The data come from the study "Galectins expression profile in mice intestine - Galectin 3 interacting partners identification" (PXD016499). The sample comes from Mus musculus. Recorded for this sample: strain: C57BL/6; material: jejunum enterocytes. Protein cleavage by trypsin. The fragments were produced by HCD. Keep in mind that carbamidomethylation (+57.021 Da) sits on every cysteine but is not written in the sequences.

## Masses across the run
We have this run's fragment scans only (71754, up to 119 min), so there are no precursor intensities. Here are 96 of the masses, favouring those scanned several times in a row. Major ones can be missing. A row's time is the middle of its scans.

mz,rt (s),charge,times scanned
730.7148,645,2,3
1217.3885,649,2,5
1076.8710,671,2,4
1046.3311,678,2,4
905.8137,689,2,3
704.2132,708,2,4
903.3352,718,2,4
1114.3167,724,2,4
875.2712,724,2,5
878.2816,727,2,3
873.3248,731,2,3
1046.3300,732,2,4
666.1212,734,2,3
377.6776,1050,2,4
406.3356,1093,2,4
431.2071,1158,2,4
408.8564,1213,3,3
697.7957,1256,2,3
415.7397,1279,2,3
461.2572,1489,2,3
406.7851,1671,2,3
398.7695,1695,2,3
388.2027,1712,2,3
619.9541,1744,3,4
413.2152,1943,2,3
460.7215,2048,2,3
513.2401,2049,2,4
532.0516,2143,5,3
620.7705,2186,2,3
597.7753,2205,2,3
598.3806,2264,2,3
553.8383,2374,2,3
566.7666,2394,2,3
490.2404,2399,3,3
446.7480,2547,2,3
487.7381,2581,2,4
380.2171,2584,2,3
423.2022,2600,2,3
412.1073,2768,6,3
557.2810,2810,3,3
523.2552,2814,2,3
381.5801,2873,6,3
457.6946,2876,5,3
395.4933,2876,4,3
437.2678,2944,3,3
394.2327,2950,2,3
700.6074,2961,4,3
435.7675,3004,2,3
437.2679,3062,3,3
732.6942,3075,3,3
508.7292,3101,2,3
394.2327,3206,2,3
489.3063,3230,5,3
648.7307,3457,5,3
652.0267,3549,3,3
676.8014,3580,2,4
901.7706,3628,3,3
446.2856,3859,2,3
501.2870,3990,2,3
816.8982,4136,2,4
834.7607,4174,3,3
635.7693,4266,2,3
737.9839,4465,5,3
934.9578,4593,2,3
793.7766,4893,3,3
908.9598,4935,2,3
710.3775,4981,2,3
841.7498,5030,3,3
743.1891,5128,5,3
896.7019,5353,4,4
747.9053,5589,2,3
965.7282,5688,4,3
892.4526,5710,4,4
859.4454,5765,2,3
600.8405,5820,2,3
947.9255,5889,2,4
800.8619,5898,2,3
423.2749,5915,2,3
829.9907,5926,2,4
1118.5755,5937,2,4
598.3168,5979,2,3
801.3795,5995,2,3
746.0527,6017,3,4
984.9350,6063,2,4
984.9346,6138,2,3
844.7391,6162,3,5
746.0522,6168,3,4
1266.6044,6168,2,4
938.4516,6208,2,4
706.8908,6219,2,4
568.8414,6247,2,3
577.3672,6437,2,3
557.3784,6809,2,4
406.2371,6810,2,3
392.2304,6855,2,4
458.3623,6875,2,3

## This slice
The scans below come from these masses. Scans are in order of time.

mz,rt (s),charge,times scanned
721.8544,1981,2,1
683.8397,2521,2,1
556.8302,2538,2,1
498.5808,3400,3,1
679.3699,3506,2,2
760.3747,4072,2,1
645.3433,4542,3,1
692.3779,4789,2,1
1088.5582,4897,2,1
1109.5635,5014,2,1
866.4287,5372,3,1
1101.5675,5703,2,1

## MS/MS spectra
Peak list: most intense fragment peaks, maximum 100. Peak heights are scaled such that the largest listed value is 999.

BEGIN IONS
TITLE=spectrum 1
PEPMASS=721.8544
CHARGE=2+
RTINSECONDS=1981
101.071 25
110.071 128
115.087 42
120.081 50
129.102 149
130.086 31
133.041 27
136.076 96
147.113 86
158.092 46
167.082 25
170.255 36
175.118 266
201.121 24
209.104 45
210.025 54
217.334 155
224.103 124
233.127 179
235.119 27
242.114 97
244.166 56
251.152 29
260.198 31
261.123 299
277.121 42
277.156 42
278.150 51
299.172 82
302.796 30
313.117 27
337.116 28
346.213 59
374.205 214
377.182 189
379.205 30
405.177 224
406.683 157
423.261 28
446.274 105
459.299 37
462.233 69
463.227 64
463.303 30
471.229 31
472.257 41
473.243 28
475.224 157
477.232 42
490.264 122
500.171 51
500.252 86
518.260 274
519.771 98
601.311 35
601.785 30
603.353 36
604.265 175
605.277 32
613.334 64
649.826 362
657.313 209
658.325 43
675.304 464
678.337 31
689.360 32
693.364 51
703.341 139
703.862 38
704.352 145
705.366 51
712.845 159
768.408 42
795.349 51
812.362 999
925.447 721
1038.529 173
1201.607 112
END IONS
Likeliest peptide: GSPYIIHAEGNER
Probability correct: 0.99
Labelled peaks:
ion	m/z
Imm-H	110.071
Imm-Y	136.076
y1-NH3	158.092
y1	175.118
internal-HA	209.104
b3-H2O	224.103
internal-PY-CO	233.127
b3	242.114
internal-IH	251.152
internal-PY	261.123
internal-YI	277.156
internal-PYI	374.205
a4	377.182
b4	405.177
y7++	406.683
y8++	463.227
y4	475.224
a5	490.264
b5-H2O	500.252
b5	518.260
y9++	519.771
y5	604.265
b6-H2O	613.334
y11++	649.826
y6	675.304
parent-H2O++	712.845
b7	768.408
y7	812.362
y8	925.447
y9	1038.529

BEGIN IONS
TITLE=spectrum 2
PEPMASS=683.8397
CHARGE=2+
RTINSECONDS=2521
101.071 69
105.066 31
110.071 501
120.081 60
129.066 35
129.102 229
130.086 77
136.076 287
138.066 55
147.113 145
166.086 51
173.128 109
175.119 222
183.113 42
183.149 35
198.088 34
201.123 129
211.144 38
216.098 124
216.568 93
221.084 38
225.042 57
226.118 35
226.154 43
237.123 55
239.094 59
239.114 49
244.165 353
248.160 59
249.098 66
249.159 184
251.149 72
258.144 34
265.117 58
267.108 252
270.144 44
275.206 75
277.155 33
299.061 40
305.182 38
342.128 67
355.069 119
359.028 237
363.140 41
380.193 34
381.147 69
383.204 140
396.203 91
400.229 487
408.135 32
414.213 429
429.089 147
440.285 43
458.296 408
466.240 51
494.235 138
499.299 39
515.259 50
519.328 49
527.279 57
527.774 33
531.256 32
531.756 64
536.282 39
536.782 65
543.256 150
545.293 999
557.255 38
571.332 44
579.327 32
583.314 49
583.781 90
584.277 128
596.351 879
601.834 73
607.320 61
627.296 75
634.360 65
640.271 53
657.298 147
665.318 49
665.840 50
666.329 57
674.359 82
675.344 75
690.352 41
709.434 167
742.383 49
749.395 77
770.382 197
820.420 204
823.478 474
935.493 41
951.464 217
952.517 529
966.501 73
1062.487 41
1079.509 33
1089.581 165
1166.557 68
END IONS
Likeliest peptide: LSSQMADDMLKK
Probability correct: 0.90
Labelled peaks:
ion	m/z
Imm-Q	101.071
y1-H2O	129.102
y1-NH3	130.086
y1	147.113
a2	173.128
b2-H2O	183.113
b2	201.123
b3-H2O	270.144
y2	275.206
y4	519.328
y9-H2O++	531.256
y9-NH3++	531.756
y10++	583.781
y10++ iso1	584.277
y11++	627.296
y5	634.360
y6	749.395
y7	820.420
y8	951.464
y9-NH3	1062.487
y9	1079.509
y10	1166.557
Another precursor seems to contribute: YLHENLPVPQR (2+, m/z 683.37): y1 175.119, b2 277.155, y3 400.229, b3 414.213, y4 499.299, b4 543.256, y5 596.351, b5 657.298, y6 709.434, b6 770.382, y7 823.478, y8 952.517, b8 966.501, y9 1089.581

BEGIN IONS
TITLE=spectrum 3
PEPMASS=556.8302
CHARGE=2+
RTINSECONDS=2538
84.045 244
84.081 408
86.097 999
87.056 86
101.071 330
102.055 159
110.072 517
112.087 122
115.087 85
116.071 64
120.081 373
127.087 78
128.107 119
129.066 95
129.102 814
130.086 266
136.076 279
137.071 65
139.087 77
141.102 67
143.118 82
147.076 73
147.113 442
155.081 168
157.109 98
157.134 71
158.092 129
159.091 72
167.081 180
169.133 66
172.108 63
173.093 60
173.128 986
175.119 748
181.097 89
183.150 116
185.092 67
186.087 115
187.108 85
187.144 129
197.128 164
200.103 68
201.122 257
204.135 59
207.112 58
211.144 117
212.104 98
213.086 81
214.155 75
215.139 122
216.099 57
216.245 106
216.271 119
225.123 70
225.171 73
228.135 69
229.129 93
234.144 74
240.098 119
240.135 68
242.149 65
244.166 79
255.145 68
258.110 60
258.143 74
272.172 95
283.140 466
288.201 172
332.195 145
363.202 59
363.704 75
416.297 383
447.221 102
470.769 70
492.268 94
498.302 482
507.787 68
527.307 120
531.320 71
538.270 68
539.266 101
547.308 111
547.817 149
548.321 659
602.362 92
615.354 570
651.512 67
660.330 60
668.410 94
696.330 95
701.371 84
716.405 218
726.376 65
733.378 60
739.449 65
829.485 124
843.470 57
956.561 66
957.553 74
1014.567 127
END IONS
Likeliest peptide: RLLDGLAQAR
Probability correct: 0.99
Labelled peaks:
ion	m/z
Imm-Q-NH3	84.045
Imm-L/I	86.097
Imm-Q	101.071
Imm-R-NH3	112.087
y1-H2O	157.109
y1-NH3	158.092
y1	175.119
y2-NH3	229.129
internal-GLA	242.149
b4	498.302
parent-H2O++	547.817
parent-NH3++	548.321
y6	615.354
b6	668.410
b7	739.449
y8	843.470
y9	956.561

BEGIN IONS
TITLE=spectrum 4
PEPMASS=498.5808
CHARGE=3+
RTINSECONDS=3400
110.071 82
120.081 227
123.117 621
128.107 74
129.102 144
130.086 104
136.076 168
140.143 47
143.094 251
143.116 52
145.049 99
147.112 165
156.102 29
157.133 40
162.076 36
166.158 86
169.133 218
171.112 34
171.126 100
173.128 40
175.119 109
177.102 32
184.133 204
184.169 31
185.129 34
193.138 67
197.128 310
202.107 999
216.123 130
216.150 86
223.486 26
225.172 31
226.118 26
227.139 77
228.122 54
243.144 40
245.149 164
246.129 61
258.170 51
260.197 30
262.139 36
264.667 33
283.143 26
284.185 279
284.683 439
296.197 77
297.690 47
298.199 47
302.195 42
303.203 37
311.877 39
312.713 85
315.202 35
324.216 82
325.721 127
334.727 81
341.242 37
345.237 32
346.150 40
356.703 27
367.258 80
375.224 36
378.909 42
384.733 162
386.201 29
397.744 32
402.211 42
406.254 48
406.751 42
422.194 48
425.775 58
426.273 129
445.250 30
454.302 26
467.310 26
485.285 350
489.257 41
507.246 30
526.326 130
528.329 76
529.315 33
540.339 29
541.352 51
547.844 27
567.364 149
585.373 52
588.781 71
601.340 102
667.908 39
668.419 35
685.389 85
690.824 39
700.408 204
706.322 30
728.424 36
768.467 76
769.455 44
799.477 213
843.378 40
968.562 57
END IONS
Likeliest peptide: LGFYGLHESDLDK
Probability correct: 0.90
Labelled peaks:
ion	m/z
Imm-H	110.071
Imm-F	120.081
y1-H2O	129.102
y1-NH3	130.086
Imm-Y	136.076
a2	143.116
y1	147.112
b2	171.112
y2	262.139
y3	375.224
y7++	422.194
y9++	507.246
y10++	588.781
y12++	690.824
y6	706.322
y7	843.378

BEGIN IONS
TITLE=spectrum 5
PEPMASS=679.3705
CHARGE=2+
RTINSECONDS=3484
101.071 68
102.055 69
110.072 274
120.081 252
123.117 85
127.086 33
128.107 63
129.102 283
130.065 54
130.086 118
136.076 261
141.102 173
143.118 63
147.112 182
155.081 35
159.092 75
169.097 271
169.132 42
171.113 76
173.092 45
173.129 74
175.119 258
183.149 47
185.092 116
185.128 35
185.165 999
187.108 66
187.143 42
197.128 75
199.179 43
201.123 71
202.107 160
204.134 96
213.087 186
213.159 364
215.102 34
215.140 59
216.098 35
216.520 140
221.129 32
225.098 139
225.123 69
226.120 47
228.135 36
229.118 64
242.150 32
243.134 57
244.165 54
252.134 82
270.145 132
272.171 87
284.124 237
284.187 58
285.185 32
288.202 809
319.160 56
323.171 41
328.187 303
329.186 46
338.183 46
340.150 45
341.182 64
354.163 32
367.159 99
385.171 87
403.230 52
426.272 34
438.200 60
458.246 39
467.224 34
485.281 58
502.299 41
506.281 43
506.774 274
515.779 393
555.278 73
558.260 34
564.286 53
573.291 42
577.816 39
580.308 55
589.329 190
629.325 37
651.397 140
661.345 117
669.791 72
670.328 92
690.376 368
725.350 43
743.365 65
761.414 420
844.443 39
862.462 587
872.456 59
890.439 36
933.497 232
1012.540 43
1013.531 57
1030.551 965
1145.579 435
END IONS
Likeliest peptide: VIDPATATSVDLR
Probability correct: 0.99
Labelled peaks:
ion	m/z
internal-PA-CO	141.102
internal-AT-H2O	155.081
internal-PA	169.097
internal-AT	173.092
y1	175.119
internal-DP-CO	185.092
a2	185.165
internal-SV	187.108
internal-ID-CO	201.123
internal-DP	213.087
b2	213.159
internal-VD	215.102
internal-ID	229.118
internal-PAT-H2O	252.134
internal-PAT	270.145
internal-DPA	284.124
y2	288.202
b3	328.187
internal-PATA	341.182
internal-DPAT	385.171
y3	403.230
y9-H2O++	458.246
y4	502.299
y10-H2O++	506.774
y10++	515.779
y11-H2O++	564.286
y11++	573.291
y5	589.329
y6	690.376
y7	761.414
y8-H2O	844.443
y8	862.462
y9	933.497
y10-H2O	1012.540
y10-NH3	1013.531
y10	1030.551
y11	1145.579

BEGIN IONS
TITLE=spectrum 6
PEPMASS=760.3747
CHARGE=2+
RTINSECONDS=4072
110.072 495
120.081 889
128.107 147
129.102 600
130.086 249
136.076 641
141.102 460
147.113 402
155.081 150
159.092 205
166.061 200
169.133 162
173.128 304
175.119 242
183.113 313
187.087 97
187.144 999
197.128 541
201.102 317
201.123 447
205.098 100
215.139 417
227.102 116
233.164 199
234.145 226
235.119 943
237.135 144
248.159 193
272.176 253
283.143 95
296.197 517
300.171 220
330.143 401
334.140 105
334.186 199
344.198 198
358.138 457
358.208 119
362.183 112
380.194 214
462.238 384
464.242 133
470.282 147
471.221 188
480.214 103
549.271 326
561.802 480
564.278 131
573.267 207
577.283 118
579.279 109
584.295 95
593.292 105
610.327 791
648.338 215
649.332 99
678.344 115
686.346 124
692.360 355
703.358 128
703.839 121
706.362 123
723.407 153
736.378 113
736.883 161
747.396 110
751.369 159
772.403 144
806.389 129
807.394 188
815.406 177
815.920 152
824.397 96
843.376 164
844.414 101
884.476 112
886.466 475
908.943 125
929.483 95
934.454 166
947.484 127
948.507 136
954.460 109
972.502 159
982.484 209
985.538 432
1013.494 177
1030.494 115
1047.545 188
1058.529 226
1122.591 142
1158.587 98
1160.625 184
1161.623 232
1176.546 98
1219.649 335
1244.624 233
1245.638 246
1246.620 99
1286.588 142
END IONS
Relative to scan 4, the neutral mass is about 26.01 Da heavier. Recurring here: that scan's y1 and y7. Moved by the same mass: that scan's b2 to 197.128.
Likeliest peptide: (+26)-LGFYGLHESDLDK
Probability correct: 0.55
Competing matches: something else [0.45]
Labelled peaks:
ion	m/z
Imm-H	110.072
Imm-F	120.081
y1-H2O	129.102
y1-NH3	130.086
Imm-Y	136.076
y1	147.113
a2	169.133
b2	197.128
b3	344.198
b5	564.278
b10++	573.267
y5	577.283
parent-H2O++	751.369
y7	843.376
y9	1013.494
b9	1030.494
y10	1176.546

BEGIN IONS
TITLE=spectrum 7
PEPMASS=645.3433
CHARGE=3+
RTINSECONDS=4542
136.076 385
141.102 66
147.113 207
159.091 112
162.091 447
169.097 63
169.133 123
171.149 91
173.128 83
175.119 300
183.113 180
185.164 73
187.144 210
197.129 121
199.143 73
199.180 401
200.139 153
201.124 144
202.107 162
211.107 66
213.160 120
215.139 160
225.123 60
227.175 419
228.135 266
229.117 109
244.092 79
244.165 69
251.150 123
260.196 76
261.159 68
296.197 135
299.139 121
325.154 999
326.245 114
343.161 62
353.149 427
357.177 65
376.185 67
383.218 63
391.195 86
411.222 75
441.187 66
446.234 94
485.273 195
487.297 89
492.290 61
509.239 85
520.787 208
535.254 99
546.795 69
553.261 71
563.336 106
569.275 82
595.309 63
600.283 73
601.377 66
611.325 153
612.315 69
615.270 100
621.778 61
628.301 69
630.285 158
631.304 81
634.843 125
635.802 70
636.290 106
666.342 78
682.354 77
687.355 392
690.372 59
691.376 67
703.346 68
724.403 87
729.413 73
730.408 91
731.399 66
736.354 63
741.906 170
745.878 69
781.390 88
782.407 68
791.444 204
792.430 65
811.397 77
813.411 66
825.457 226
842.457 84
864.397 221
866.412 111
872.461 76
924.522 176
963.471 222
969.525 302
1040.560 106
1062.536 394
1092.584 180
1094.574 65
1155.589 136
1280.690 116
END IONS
Likeliest peptide: (+26)-YYVTIIDAPGHRDFIK
Probability correct: 0.80
Competing matches: something else [0.20]
Labelled peaks:
ion	m/z
Imm-Y	136.076
y1	147.113
a1	162.091
y2	260.196
a2	325.154
b2	353.149
internal-DFI	376.185
y8++	485.273
y9++	520.787
b4-H2O	535.254
b4	553.261
y11++	634.843
b5	666.342
y12++	691.376
y13++	741.906
y14++	791.444
y7	872.461
y8	969.525
y9	1040.560
b9	1062.536
y10	1155.589

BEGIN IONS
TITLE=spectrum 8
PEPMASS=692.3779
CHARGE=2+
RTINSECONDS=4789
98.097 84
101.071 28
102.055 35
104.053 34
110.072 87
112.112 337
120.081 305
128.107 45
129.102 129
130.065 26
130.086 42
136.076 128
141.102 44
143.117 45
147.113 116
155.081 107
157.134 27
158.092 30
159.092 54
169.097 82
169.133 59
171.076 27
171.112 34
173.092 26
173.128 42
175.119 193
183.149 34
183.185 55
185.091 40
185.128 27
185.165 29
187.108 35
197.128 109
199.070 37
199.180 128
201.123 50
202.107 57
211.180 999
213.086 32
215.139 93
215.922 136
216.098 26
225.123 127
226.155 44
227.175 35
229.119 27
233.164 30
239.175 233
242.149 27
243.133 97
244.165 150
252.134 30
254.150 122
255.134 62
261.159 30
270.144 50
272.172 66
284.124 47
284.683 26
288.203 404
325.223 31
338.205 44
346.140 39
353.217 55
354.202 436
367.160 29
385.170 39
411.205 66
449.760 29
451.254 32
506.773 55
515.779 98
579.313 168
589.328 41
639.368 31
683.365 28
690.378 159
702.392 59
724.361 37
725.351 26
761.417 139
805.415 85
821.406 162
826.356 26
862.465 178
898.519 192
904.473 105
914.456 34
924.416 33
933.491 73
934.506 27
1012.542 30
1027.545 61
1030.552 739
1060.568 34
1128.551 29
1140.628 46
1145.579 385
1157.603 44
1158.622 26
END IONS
Relative to scan 5, the neutral mass is about 26.01 Da heavier. The peaks in common include that scan's y5, y6, y7, y8, y9, y10, y10++ and y11. Moved by the same mass: scan 5's b2 to 239.175, b3 to 354.202.
Likeliest peptide: (+26)-VIDPATATSVDLR
Probability correct: 0.80
Competing matches: something else [0.20]
Labelled peaks:
ion	m/z
a1	98.097
internal-PA-CO	141.102
internal-AT-H2O	155.081
y1-NH3	158.092
internal-PA	169.097
internal-AT	173.092
y1	175.119
internal-DP-CO	185.091
internal-SV	187.108
internal-ID-CO	201.123
a2	211.180
internal-DP	213.086
internal-ID	229.119
b2	239.175
internal-PAT-H2O	252.134
internal-PAT	270.144
internal-DPA	284.124
y2	288.203
b3	354.202
internal-DPAT	385.170
b4	451.254
y10-H2O++	506.773
y10++	515.779
y5	589.328
parent-H2O++	683.365
y6	690.378
y7	761.417
y8	862.465
y9	933.491
y10-H2O	1012.542
y10	1030.552
y11-NH3	1128.551
y11	1145.579

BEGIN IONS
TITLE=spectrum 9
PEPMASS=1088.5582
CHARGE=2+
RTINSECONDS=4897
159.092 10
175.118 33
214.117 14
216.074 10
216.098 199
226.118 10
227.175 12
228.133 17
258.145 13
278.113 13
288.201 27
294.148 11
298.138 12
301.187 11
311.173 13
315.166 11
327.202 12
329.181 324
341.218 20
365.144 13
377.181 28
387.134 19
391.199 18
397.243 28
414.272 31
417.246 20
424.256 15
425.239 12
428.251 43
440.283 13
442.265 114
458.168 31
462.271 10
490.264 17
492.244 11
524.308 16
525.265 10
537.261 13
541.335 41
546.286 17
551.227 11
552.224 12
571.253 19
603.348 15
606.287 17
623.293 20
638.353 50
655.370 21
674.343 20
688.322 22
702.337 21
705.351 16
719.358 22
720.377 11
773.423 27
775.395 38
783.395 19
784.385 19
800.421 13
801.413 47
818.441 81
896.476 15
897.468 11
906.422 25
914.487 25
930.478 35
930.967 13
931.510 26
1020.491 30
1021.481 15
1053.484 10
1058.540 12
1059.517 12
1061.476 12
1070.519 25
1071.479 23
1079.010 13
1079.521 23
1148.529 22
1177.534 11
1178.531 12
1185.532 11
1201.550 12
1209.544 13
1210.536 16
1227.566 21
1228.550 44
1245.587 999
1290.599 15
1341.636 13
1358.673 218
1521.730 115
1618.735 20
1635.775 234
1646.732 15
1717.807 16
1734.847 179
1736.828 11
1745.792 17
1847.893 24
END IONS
Likeliest peptide: TNLIVNYLPQNMTQEELR
Probability correct: 0.99
Labelled peaks:
ion	m/z
y1	175.118
internal-VN	214.117
b2	216.098
internal-PQ	226.118
internal-LI	227.175
internal-NL	228.133
internal-NY	278.113
y2	288.201
a3	301.187
b3-H2O	311.173
internal-IVN	327.202
b3	329.181
internal-NLI	341.218
internal-VNY	377.181
internal-NYL	391.199
a4	414.272
y3	417.246
b4-H2O	424.256
b4-NH3	425.239
internal-NLIV	440.283
b4	442.265
internal-IVNY	490.264
b5-NH3	524.308
b5	541.335
y4	546.286
y10++	623.293
b6-NH3	638.353
b6	655.370
y5	674.343
y6	775.395
b7-H2O	800.421
b7-NH3	801.413
b7	818.441
y7	906.422
b8-NH3	914.487
b8	931.510
y8	1020.491
y9	1148.529
y10-H2O	1227.566
y10-NH3	1228.550
y10	1245.587
y11-NH3	1341.636
y11	1358.673
y12	1521.730
y13-NH3	1618.735
y13	1635.775
y14-NH3	1717.807
y14	1734.847

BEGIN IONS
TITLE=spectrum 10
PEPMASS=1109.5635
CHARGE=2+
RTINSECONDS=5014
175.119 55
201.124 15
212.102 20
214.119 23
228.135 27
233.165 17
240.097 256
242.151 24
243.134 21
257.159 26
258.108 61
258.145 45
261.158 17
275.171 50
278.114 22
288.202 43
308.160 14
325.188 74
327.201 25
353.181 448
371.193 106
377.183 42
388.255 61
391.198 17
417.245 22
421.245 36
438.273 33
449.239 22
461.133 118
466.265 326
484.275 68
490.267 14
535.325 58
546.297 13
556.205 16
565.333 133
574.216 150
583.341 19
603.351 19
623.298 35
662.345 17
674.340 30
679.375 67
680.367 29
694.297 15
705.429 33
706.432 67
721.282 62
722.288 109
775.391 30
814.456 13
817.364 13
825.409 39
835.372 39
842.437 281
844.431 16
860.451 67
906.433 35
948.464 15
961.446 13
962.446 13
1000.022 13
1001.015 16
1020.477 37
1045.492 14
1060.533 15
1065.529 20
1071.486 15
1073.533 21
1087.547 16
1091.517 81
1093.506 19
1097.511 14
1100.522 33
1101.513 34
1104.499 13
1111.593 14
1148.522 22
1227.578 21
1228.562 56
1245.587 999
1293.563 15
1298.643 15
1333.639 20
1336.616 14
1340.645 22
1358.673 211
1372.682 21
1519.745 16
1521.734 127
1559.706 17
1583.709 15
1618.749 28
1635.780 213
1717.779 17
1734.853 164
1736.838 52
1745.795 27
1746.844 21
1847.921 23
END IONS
Against scan 9, this peptide measures about 42.01 Da heavier. Shared peaks include that scan's y7, y8, y10, y10++, y11, y12, y13 and y14. Moved by the same mass: that scan's b2 to 258.108, b3 to 371.193, b4 to 484.275, b5 to 583.341, b7 to 860.451.
Likeliest peptide: (ac)-TNLIVNYLPQNMTQEELR
Probability correct: 0.65
Competing matches: something else [0.35]
Labelled peaks:
ion	m/z
y1	175.119
internal-VN	214.119
internal-NL	228.135
b2-H2O	240.097
internal-EL	243.134
b2	258.108
internal-NY	278.114
y2	288.202
internal-IVN	327.201
b3-H2O	353.181
b3	371.193
internal-VNY	377.183
internal-NYL	391.198
y3	417.245
b4-H2O	466.265
b4	484.275
internal-IVNY	490.267
b5-H2O	565.333
b5	583.341
y10++	623.298
y5	674.340
b6-H2O	679.375
y6	775.391
b7-H2O	842.437
b7	860.451
y7	906.433
y8	1020.477
y10-H2O	1227.578
y10-NH3	1228.562
y10	1245.587
y11	1358.673
y12	1521.734
y13-NH3	1618.749
y13	1635.780
y14	1734.853
y15	1847.921

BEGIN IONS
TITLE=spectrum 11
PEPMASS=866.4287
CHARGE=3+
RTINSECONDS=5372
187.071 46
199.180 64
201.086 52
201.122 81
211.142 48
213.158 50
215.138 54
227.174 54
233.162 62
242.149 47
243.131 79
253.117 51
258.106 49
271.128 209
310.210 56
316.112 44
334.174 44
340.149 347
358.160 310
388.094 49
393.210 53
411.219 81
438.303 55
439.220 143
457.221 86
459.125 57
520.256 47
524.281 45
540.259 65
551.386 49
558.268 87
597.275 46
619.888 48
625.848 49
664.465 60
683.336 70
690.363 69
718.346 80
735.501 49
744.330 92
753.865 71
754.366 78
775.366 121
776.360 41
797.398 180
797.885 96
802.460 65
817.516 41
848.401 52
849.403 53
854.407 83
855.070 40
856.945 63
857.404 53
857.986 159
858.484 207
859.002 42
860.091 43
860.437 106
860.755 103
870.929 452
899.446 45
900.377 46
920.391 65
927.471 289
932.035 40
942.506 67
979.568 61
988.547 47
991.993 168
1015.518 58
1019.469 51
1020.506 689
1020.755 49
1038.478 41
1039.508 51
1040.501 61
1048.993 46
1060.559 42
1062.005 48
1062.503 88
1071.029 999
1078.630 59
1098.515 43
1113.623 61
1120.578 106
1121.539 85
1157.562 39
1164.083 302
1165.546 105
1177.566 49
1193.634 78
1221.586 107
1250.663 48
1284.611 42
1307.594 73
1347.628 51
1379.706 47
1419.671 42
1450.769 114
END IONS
Likeliest peptide: (ac)-IDSVTGEIFSAAPLDRETESVYR
Probability correct: 0.80
Competing matches: something else [0.20]
Labelled peaks:
ion	m/z
internal-GE	187.071
internal-VT	201.122
internal-PL	211.142
a2	243.131
b2-H2O	253.117
b2	271.128
b3-H2O	340.149
b3	358.160
b4-H2O	439.220
b4	457.221
y8++	520.256
y4	524.281
b5-H2O	540.259
b5	558.268
b7	744.330
y6	754.366
y14++	797.398
parent-H2O+++	860.437
parent-NH3+++	860.755
y15++	870.929
y16++	927.471
y17++	991.993
y18++	1020.506
y8	1039.508
y19-H2O++	1062.005
y19-NH3++	1062.503
y19++	1071.029
y20++	1120.578
b21-H2O++	1121.539
y21++	1164.083
y22++	1221.586
y11-NH3	1347.628

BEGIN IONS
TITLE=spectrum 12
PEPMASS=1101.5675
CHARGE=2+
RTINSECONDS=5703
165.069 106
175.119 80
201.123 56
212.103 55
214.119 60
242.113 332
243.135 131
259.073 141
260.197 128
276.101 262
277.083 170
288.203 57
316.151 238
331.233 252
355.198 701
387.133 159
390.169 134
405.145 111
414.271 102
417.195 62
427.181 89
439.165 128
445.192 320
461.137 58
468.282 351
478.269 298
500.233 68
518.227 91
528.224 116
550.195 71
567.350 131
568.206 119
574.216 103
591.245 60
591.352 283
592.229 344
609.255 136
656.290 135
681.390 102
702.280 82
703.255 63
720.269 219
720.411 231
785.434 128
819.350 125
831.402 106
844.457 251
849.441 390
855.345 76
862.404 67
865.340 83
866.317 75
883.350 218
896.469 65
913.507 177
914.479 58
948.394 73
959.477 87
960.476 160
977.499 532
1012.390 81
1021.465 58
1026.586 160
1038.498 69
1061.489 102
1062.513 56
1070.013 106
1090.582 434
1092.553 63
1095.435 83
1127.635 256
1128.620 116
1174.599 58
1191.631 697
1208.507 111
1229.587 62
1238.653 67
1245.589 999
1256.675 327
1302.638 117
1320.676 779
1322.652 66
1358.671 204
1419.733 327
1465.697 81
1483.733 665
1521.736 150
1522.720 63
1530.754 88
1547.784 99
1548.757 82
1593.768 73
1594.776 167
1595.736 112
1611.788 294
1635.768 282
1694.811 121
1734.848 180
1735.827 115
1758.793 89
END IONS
Against scan 9, this peptide measures about 26.02 Da heavier. The peaks in common include scan 9's y1, y2, y10, y11, y12, y13 and y14. Moved by the same mass: scan 9's b2 to 242.113, b3 to 355.198, b4 to 468.282, b5 to 567.350, b6 to 681.390.
Likeliest peptide: (+26)-TNLIVNYLPQNMTQEELR
Probability correct: 0.90
Labelled peaks:
ion	m/z
y1	175.119
a2	214.119
b2	242.113
y2	288.203
b3	355.198
b4	468.282
internal-QEEL	500.233
b5	567.350
b6	681.390
b7	844.457
parent-H2O++	1092.553
y10	1245.589
y11	1358.671
y12	1521.736
y13	1635.768
y14	1734.848

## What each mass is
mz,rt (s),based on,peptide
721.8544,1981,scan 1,GSPYIIHAEGNER
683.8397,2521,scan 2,LSSQMADDMLKK
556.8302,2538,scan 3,RLLDGLAQAR
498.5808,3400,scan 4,LGFYGLHESDLDK
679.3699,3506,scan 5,VIDPATATSVDLR
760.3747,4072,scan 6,(+26)-LGFYGLHESDLDK (uncertain)
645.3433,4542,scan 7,(+26)-YYVTIIDAPGHRDFIK (uncertain)
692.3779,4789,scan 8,(+26)-VIDPATATSVDLR (uncertain)
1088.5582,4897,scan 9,TNLIVNYLPQNMTQEELR
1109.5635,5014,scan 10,(ac)-TNLIVNYLPQNMTQEELR (uncertain)
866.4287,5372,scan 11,(ac)-IDSVTGEIFSAAPLDRETESVYR (uncertain)
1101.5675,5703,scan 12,(+26)-TNLIVNYLPQNMTQEELR